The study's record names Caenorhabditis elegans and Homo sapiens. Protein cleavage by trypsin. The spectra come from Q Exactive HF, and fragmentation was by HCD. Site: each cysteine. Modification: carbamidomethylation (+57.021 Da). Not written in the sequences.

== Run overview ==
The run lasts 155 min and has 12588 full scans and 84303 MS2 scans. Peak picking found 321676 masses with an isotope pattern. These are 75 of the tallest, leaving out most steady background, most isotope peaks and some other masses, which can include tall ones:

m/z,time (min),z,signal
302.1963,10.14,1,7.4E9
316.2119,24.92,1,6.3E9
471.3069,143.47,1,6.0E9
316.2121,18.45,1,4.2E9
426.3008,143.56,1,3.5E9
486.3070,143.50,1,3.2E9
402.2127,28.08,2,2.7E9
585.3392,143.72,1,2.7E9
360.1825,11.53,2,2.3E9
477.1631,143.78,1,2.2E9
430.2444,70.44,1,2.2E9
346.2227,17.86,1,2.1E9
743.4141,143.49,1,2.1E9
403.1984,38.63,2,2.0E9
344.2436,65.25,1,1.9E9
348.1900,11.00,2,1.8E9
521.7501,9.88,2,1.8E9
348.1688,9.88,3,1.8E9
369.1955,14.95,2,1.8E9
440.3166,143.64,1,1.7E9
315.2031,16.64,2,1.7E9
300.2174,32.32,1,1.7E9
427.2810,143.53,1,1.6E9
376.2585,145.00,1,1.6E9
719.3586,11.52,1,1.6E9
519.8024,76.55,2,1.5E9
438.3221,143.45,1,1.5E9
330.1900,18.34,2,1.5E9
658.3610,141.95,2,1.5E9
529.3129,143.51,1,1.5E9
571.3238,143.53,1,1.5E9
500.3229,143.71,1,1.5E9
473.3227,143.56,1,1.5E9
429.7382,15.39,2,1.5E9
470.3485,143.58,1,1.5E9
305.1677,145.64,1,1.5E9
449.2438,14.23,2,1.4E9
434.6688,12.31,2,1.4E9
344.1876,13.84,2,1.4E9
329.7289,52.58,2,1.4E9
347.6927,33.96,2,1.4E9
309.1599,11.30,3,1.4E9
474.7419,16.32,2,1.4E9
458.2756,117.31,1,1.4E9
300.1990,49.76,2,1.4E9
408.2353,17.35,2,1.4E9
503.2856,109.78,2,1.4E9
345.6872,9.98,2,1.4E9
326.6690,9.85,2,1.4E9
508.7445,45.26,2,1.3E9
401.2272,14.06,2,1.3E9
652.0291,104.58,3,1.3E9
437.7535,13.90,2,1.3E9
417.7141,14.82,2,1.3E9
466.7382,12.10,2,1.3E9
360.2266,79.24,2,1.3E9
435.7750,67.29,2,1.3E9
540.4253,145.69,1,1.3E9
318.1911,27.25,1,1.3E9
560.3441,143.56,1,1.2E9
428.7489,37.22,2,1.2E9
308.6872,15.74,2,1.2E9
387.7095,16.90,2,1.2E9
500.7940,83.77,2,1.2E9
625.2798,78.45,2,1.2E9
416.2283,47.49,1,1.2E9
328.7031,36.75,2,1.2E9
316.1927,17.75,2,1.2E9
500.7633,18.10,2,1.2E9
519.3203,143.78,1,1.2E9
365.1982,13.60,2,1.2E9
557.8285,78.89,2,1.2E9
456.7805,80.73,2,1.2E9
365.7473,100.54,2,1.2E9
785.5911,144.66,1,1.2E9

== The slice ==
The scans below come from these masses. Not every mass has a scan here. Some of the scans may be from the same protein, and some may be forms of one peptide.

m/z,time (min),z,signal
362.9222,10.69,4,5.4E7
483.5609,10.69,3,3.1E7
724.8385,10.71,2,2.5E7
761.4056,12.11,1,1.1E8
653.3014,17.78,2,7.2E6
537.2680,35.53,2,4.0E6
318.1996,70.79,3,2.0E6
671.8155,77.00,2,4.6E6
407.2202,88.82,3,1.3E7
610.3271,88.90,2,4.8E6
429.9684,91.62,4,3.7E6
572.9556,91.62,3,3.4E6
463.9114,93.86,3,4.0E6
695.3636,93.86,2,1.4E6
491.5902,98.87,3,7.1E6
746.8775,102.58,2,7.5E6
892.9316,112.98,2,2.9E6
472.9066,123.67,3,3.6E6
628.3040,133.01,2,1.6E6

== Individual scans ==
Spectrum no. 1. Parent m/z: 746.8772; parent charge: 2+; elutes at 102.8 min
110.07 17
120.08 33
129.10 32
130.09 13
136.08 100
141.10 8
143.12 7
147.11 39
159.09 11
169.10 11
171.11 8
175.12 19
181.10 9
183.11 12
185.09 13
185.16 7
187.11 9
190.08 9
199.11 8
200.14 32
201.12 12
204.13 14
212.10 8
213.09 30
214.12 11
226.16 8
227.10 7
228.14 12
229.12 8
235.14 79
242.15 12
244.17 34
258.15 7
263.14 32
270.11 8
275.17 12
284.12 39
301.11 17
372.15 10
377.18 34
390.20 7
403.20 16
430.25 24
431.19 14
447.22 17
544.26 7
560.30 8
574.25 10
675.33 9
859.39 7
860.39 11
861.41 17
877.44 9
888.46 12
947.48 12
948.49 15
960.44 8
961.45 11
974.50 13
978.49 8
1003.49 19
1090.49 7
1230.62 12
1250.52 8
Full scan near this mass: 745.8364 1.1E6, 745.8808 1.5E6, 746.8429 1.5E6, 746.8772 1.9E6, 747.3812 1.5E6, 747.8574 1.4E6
Fragment assignments: y1-18 (129.10), y1-17 (130.09), imm. Y (136.08), y1 (147.11), imm. W (159.09), y2-18 (226.16), a2 (235.14), y2 (244.17), b2 (263.14), b3 (377.18), y3 (430.25), y8 (888.46), y9 (1003.49), y11 (1230.62)
Peptide call: YVNIDTSGNVWPK - firm
From: Carboxypeptidase (ctsa-2, Q94269)

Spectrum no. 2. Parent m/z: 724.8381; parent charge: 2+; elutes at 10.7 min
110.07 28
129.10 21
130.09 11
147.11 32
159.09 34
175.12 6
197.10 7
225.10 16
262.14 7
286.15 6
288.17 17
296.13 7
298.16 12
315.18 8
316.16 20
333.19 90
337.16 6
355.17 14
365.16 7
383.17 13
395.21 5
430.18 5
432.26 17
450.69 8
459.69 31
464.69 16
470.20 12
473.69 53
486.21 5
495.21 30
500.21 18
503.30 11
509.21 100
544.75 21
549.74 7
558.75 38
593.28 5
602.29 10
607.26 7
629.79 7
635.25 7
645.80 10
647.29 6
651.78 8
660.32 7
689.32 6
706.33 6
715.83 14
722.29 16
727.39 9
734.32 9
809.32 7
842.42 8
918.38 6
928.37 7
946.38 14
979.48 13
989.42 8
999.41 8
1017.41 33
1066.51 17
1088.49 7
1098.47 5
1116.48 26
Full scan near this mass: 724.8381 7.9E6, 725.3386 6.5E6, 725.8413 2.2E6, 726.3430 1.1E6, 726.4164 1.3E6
Fragment assignments: imm. H (110.07), y1-18 (129.10), y1-17 (130.09), y1 (147.11), imm. W (159.09), int. SH-28 (197.10), int. SH (225.10), int. VW (286.15), int. SHA (296.13), y2-18 (315.18), y2-17 (316.16), y2 (333.19), a4 (355.17), b4-18 (365.16), b4 (383.17), int. SHAV (395.21), y3 (432.26), b9-18^2 (464.69), b5 (470.20), b9^2 (473.69), b10-18^2 (500.21), y4 (503.30), b10^2 (509.21), b11-18^2 (549.74), b11^2 (558.75), y10-18^2 (593.28), y10^2 (602.29), b6 (607.26), y11^2 (645.80), b12^2 (651.78), y12^2 (689.32), parent-18^2 (715.83), b7 (722.29), y6 (727.39), b8 (809.32), y7 (842.42), a9 (918.38), b9-18 (928.37), b9 (946.38), y8 (979.48), a10 (989.42), b10-18 (999.41), b10 (1017.41), y9 (1066.51), a11 (1088.49), b11-18 (1098.47), b11 (1116.48)
Peptide call: ASSHSHDSHAVWK - firm
From: LiPid Depleted (lpd-9, Q22641)

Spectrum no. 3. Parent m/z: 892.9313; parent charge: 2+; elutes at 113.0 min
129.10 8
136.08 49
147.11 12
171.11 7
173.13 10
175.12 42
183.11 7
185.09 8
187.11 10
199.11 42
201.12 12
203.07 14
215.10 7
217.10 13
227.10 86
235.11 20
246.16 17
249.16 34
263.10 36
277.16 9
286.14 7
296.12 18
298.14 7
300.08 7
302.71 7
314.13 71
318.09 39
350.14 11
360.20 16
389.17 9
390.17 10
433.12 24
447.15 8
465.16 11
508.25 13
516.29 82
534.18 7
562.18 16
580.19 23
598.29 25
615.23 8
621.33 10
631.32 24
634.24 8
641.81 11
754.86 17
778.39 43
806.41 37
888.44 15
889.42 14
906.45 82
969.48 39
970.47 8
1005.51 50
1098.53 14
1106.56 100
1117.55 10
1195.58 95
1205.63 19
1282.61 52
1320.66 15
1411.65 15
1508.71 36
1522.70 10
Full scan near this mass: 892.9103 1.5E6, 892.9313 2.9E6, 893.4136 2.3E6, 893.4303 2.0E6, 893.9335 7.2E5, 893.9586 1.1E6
Fragment assignments: imm. Y (136.08), y1 (175.12), a2 (249.16), b2 (277.16), int. PES-18 (296.12), int. PES (314.13), int. YPE (390.17), y4 (508.25), y10^2 (598.29), y5 (621.33), y11^2 (641.81), y13^2 (754.86), y7 (806.41), y8 (969.48), y9 (1098.53), y10 (1195.58), y11 (1282.61), y12 (1411.65), y13 (1508.71)
Peptide call: LYPESPEYGQLGFER - firm
From: Luc7-like protein 3 (luc-7l3, Q8ITY5)
Probable second peptide in the scan: FDSDDVTVQFDGVNAR, charge 2, m/z 892.91; its peaks: y2 (246.16), b2 (263.10), b3 (350.14), y3 (360.20), b4 (465.16), y5 (516.29), b5 (580.19), y6 (631.32), y7 (778.39), y8 (906.45), y9 (1005.51), y10 (1106.56), y11 (1205.63), y12 (1320.66)

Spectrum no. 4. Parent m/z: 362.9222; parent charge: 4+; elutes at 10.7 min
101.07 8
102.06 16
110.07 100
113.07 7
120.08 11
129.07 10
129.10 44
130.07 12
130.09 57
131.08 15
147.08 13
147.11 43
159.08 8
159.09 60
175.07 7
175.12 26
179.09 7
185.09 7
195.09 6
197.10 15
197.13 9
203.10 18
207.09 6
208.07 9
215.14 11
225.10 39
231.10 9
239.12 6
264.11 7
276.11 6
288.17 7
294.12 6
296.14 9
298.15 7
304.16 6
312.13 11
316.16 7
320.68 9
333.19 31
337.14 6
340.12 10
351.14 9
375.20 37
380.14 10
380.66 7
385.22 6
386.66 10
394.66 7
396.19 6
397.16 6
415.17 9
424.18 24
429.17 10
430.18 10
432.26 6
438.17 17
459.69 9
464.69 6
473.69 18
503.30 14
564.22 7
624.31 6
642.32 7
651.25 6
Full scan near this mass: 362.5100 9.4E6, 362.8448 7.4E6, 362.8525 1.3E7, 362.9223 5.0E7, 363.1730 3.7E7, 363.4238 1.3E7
Same neutral mass as scan 2, at another charge and at about the same time. The peaks in common include scan 2's b9^2, y1, y2, y3 and y4.
Fragment assignments: imm. H (110.07), y1-18 (129.10), y1-17 (130.09), a2 (131.08), y1 (147.11), b2 (159.08), imm. W (159.09), int. SSH-18 (294.12), int. SHA (296.14), int. SSH (312.13), y2-17 (316.16), y5^2 (320.68), y2 (333.19), int. SHD (340.12), y3 (432.26), b9-18^2 (464.69), b9^2 (473.69), y4 (503.30)
Peptide call: ASSHSHDSHAVWK - firm
From: LiPid Depleted (lpd-9, Q22641)

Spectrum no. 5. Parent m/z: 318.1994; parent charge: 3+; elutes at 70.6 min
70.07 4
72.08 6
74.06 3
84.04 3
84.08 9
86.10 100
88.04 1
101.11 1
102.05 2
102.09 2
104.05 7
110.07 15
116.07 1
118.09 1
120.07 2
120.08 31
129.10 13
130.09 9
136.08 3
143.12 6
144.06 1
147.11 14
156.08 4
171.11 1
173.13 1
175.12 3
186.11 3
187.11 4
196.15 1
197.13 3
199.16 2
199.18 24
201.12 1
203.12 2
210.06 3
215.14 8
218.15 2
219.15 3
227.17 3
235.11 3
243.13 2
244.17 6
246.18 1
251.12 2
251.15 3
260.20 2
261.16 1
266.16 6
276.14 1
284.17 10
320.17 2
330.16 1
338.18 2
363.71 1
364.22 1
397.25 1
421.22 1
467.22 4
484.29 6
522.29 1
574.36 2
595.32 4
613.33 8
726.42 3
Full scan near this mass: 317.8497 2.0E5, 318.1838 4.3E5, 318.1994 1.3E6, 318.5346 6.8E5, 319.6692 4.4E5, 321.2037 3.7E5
Fragment assignments: y1^2 (74.06), imm. E-18 (84.04), imm. K-17 (84.08), imm. L/I (86.10), imm. K (101.11), imm. E (102.05), imm. H (110.07), y1-18 (129.10), y1-17 (130.09), y1 (147.11), int. SL-28 (173.13), a2 (199.18), int. SL (201.12), int. LE-28 (215.14), b2 (227.17), int. LE (243.13), int. LH (251.15), y2-18 (266.16), y2 (284.17), int. SLH-18 (320.17), int. LES (330.16), int. SLH (338.18), y6^2 (363.71), y3 (397.25), int. ESLH (467.22), y4 (484.29), y5-18 (595.32), y5 (613.33), y6 (726.42)
Peptide call: LLLESLHK - firm
From: WW domain-containing protein ZK1098.1 (prp-40, P34600)

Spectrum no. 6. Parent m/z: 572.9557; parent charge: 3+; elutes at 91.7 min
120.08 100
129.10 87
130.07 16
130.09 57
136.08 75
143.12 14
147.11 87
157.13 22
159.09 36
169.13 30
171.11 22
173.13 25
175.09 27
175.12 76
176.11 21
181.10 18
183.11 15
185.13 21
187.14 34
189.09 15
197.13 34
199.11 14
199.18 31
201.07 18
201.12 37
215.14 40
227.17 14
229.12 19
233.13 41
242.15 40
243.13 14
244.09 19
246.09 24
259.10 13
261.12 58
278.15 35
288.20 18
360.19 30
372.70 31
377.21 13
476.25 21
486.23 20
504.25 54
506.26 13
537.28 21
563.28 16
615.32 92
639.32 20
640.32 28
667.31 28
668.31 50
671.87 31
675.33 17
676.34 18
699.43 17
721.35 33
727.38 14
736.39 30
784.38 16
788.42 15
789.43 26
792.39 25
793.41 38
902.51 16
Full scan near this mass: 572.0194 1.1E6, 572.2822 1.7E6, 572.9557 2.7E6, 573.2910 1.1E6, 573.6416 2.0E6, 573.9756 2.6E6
Fragment assignments: imm. F (120.08), y1 (175.12), b2 (246.09), y5^2 (372.70), y8^2 (537.28), y10^2 (615.32), y11^2 (671.87), y12-18^2 (727.38), y12^2 (736.39), y13^2 (793.41)
Peptide call: MNELGVTIDEFHRR - firm
From: GOLD domain-containing protein (tmed-1, Q21336)

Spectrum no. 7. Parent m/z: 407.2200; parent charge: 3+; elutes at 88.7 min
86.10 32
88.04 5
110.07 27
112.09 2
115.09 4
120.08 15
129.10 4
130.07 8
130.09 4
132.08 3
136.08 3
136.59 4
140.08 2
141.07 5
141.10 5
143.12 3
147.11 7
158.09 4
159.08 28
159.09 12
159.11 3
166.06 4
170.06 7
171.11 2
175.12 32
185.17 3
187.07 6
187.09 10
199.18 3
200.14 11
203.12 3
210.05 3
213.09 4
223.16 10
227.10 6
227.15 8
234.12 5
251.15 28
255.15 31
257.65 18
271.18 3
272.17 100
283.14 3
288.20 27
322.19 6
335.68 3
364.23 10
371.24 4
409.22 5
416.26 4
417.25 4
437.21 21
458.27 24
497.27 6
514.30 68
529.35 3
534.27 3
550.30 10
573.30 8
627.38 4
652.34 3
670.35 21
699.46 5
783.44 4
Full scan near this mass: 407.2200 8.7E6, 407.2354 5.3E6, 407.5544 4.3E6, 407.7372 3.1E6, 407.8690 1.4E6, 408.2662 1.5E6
Fragment assignments: imm. L/I (86.10), a1 (88.04), imm. H (110.07), imm. R-17 (112.09), y2^2 (136.59), y1-17 (158.09), a2 (159.08), y1 (175.12), b2 (187.07), int. PD (213.09), int. LH-28 (223.16), int. LH (251.15), y2-17 (255.15), y2 (272.17), int. ALH (322.19), y6^2 (335.68), int. LHI (364.23), y3 (371.24), a4 (409.22), b4 (437.21), y4 (458.27), b5 (550.30), y5 (573.30), y6-18 (652.34), y6 (670.35), y7 (783.44)
Peptide call: DALHIPDSVPR - firm
From: Carboxypeptidase (ctsa-2, Q94269)

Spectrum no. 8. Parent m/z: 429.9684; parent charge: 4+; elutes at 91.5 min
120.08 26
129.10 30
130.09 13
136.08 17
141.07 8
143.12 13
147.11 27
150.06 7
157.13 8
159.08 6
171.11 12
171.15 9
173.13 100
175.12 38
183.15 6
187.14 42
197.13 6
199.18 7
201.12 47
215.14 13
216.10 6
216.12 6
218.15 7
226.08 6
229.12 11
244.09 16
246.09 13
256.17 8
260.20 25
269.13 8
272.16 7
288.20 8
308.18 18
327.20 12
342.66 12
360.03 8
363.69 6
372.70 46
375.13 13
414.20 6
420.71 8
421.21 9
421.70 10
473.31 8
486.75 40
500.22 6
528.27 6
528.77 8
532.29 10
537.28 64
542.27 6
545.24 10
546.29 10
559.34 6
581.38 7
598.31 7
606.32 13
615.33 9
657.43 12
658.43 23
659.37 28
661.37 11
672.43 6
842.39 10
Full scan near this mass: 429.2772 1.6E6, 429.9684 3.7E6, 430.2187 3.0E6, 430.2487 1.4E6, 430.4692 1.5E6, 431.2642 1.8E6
Same neutral mass as scan 6, in a different charge state and at about the same time. Recurring here: scan 6's b2, y1, y5^2, y8^2 and y10^2.
Fragment assignments: imm. F (120.08), y1 (175.12), b2 (246.09), y4^2 (308.18), y5-18^2 (363.69), y5^2 (372.70), b3 (375.13), int. NELG (414.20), y6-18^2 (421.21), y6-17^2 (421.70), y7^2 (486.75), y8-18^2 (528.27), y8-17^2 (528.77), y8^2 (537.28), b5 (545.24), y10-18^2 (606.32), y10^2 (615.33), y6-17 (842.39)
Peptide call: MNELGVTIDEFHRR - firm
From: GOLD domain-containing protein (tmed-1, Q21336)

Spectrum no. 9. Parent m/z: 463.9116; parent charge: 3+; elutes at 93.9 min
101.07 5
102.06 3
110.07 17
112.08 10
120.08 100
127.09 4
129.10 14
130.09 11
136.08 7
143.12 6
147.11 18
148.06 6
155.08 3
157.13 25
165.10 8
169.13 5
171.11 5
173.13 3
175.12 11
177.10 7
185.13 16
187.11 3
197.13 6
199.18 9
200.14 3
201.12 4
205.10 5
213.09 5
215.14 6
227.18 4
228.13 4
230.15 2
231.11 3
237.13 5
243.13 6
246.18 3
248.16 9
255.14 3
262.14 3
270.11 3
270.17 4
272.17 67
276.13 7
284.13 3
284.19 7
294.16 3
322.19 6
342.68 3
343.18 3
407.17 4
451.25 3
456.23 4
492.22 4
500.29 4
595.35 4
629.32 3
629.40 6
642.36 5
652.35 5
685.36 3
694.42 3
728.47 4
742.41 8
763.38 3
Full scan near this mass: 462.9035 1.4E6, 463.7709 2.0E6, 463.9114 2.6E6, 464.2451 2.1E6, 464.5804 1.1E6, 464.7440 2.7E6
Fragment assignments: imm. H (110.07), imm. F (120.08), y1-18 (129.10), y1-17 (130.09), y1 (147.11), a2 (177.10), b2 (205.10), y2-18 (230.15), y2 (248.16), int. GPD (270.11), int. PDA (284.13), int. PDAAH (492.22), y5 (595.35), y6 (694.42)
Peptide call: FGPDAAHVFTVTK - good
From: Beta,beta-carotene 9',10'-oxygenase (bcmo-2, Q9TXT9)

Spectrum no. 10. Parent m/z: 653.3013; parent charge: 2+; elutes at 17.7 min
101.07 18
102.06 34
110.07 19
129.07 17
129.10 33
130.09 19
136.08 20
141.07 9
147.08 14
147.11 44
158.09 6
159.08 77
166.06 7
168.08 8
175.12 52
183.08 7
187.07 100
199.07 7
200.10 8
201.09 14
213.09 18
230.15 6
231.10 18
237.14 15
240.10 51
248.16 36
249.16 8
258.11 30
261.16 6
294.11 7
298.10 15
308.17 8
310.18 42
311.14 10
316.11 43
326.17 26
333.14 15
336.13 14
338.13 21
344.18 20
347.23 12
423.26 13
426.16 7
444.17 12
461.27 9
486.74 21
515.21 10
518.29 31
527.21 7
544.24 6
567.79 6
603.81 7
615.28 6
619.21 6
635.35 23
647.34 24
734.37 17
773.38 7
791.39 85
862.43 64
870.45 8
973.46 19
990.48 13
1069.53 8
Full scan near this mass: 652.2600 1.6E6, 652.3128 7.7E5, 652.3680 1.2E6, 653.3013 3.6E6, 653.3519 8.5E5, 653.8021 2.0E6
Fragment assignments: imm. Q (101.07), imm. E (102.06), int. AG (129.07), y1-18 (129.10), y1-17 (130.09), y1 (147.11), a2 (159.08), int. AE-18 (183.08), b2 (187.07), int. QA (200.10), int. AE (201.09), y2-18 (230.15), int. EQ-18 (240.10), y2 (248.16), int. EQ (258.11), b3-18 (298.10), b3 (316.11), y3 (347.23), b4-18 (426.16), b4 (444.17), y4 (461.27), y10-18^2 (486.74), b5 (515.21), y5 (518.29), y6 (647.34), y7 (734.37), y8-18 (773.38), y8 (791.39), y9 (862.43), y10-17 (973.46), y10 (990.48)
Peptide call: DAEQAGSEGNVTK - firm
From: Luc7-like protein 3 (luc-7l3, Q8ITY5)

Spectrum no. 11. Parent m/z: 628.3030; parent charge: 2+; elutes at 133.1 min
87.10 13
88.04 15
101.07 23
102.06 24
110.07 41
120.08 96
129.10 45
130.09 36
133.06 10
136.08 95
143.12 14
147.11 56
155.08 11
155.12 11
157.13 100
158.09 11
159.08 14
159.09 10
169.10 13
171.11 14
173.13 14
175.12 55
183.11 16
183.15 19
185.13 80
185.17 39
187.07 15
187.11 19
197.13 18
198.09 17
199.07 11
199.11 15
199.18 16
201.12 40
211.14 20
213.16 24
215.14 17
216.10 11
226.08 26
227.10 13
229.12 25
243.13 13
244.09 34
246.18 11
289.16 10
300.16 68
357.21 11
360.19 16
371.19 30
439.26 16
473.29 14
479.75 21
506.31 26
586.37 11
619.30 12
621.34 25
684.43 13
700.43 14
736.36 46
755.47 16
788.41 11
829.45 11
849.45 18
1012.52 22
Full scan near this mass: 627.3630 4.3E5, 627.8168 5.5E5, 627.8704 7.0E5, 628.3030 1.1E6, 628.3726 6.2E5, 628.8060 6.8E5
Fragment assignments: imm. D (88.04), a1 (101.07), imm. F (120.08), imm. Y (136.08), y1-17 (158.09), y1 (175.12), a2 (216.10), b2-18 (226.08), b2 (244.09), y4 (506.31), parent-18^2 (619.30), y5 (621.34), y6 (736.36), y7 (849.45), y8 (1012.52)
Peptide call: QDYIDDLFAR - firm
From: mRNA-capping enzyme (cel-1, Q17607)

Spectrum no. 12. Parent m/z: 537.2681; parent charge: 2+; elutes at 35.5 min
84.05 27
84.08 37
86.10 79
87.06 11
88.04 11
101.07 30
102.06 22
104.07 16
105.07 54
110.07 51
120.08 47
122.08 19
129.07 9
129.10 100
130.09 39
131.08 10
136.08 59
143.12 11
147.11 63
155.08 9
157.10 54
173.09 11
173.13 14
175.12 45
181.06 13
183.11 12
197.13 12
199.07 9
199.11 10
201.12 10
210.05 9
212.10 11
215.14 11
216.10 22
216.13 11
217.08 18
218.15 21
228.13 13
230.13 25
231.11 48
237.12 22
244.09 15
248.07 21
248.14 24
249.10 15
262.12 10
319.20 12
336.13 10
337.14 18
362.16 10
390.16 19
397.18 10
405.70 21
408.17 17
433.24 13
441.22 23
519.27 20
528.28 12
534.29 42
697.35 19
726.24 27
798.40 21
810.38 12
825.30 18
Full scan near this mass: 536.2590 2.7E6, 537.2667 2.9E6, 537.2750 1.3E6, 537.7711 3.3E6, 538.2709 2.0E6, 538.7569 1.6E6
Fragment assignments: imm. Q-17 (84.05), imm. K-17 (84.08), imm. N (87.06), a1 (101.07), imm. F (120.08), y1-18 (129.10), y1-17 (130.09), imm. Y (136.08), y1 (147.11), y2-17 (201.12), y2 (218.15), a2 (248.14), y3 (319.20), y4 (433.24), y5 (534.29), y6 (697.35), y7 (798.40)
Peptide call: QFTYTNTAK - firm
From: Carboxypeptidase (ctsa-2, Q94269)

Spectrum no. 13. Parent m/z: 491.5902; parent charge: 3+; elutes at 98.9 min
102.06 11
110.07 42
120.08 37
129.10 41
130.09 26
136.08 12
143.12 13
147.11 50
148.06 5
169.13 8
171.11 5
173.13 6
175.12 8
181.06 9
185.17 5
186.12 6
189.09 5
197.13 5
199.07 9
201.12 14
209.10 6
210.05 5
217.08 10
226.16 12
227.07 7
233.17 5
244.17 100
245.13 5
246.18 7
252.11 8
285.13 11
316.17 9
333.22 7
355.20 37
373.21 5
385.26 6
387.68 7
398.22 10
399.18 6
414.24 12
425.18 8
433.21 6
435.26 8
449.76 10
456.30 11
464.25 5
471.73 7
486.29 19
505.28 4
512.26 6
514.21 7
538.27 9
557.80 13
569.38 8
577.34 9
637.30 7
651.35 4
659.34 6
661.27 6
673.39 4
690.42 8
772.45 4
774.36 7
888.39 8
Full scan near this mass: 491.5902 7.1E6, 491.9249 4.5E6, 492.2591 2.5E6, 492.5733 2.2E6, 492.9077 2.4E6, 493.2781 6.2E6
Fragment assignments: imm. E (102.06), imm. H (110.07), imm. F (120.08), y1-18 (129.10), y1-17 (130.09), y1 (147.11), y2-18 (226.16), a2 (233.17), y2 (244.17), int. HN (252.11), int. FH (285.13), y3-18 (355.20), y3 (373.21), b6^2 (387.68), b3 (398.22), int. FHN (399.18), y4 (486.29), b4 (512.26), int. HNFD (514.21), y9^2 (538.27), b5 (659.34), b6 (774.36), b7 (888.39)
Peptide call: LFHNFDNVIEPK - firm
From: Beta,beta-carotene 9',10'-oxygenase (bcmo-2, Q9TXT9)

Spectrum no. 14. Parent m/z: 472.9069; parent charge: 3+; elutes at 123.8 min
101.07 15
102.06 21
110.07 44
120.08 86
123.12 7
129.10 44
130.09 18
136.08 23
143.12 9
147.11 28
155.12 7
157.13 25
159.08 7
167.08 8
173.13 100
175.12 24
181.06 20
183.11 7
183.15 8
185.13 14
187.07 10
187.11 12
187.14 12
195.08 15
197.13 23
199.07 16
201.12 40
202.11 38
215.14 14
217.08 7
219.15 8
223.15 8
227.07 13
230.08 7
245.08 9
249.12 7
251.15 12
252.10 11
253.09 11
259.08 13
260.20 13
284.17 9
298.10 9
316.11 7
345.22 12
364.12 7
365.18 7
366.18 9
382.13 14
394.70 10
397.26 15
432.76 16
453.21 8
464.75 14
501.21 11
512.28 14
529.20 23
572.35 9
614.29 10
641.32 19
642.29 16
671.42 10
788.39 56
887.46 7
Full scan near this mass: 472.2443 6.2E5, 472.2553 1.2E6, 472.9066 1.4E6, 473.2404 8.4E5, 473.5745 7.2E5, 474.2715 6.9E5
Fragment assignments: a1 (102.06), imm. H (110.07), imm. F (120.08), y1-18 (129.10), y1-17 (130.09), y1 (147.11), a2 (217.08), b2-18 (227.07), b2 (245.08), y2 (260.20), b3-18 (298.10), b3 (316.11), int. EDH-18 (364.12), int. DHI (366.18), int. EDH (382.13), y6^2 (394.70), y3 (397.26), y4 (512.28), int. FEDH (529.20), y5 (641.32), y6 (788.39), y7 (887.46)
Peptide call: EDALTVFEDHIK - firm
From: WW domain-containing protein ZK1098.1 (prp-40, P34600)

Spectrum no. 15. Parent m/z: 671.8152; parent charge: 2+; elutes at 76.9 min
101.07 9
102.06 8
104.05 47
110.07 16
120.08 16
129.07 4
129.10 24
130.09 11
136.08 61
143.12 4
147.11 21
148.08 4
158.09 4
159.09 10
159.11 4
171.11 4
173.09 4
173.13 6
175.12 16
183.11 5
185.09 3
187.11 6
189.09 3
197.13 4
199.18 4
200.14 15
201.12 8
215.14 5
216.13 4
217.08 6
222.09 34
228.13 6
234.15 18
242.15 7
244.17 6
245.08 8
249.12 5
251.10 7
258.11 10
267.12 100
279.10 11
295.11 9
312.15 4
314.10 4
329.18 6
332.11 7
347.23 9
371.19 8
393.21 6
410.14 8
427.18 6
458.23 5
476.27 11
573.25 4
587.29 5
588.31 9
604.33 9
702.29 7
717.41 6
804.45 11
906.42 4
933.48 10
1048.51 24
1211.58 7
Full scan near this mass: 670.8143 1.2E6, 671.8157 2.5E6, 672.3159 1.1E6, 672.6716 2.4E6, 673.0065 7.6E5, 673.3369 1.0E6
Fragment assignments: imm. Q (101.07), imm. E (102.06), imm. M (104.05), y1-18 (129.10), y1-17 (130.09), imm. Y (136.08), y1 (147.11), int. SL-28 (173.13), int. SL-18 (183.11), int. ES-28 (189.09), int. SL (201.12), y2-18 (216.13), int. ES (217.08), y2 (234.15), int. LQ (242.15), int. DE (245.08), int. YD-28 (251.10), int. QE (258.11), a2 (267.12), int. YD (279.10), b2 (295.11), int. DES-18 (314.10), int. SLQ (329.18), int. DES (332.11), y3 (347.23), int. LQE (371.19), b3 (410.14), int. ESLQ (458.23), y4 (476.27), y5 (604.33), y6 (717.41), y7 (804.45), y8 (933.48), y9 (1048.51), y10 (1211.58)
Peptide call: MYDESLQEISK - firm
From: Survival motor neuron protein (smn-1, G5EC16)

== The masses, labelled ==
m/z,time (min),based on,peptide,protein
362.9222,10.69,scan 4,ASSHSHDSHAVWK,lpd-9
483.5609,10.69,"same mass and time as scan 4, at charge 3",ASSHSHDSHAVWK,lpd-9
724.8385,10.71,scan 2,ASSHSHDSHAVWK,lpd-9
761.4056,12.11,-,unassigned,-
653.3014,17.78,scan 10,DAEQAGSEGNVTK,luc-7l3
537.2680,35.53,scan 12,QFTYTNTAK,ctsa-2
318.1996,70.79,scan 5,LLLESLHK,prp-40
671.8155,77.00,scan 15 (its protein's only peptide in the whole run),MYDESLQEISK,smn-1 (rests on one peptide)
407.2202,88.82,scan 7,DALHIPDSVPR,ctsa-2
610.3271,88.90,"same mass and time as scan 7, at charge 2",DALHIPDSVPR,ctsa-2
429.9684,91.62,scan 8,MNELGVTIDEFHRR,tmed-1
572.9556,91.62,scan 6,MNELGVTIDEFHRR,tmed-1
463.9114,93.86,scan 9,FGPDAAHVFTVTK,bcmo-2
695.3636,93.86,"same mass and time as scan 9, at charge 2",FGPDAAHVFTVTK,bcmo-2
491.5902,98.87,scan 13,LFHNFDNVIEPK,bcmo-2
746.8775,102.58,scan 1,YVNIDTSGNVWPK,ctsa-2
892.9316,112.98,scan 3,LYPESPEYGQLGFER,luc-7l3
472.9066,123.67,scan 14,EDALTVFEDHIK,prp-40
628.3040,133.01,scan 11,QDYIDDLFAR,cel-1

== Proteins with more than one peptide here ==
- Scans 1, 7 and 12: 3 peptides of Carboxypeptidase (ctsa-2, Q94269). These scans cover residues 1363-1375, 1589-1597 and 2014-2024 of its 2314 residues.
- Scans 3 and 10: 2 peptides of Luc7-like protein 3 (luc-7l3, Q8ITY5). These scans cover residues 71-85 and 144-156 of its 319 residues.
- Scans 5 and 14: 2 peptides of WW domain-containing protein ZK1098.1 (prp-40, P34600). These scans cover residues 410-421 and 451-458 of its 724 residues.
- Scans 9 and 13: 2 peptides of Beta,beta-carotene 9',10'-oxygenase (bcmo-2, Q9TXT9). These scans cover residues 9-20 and 191-203 of its 530 residues.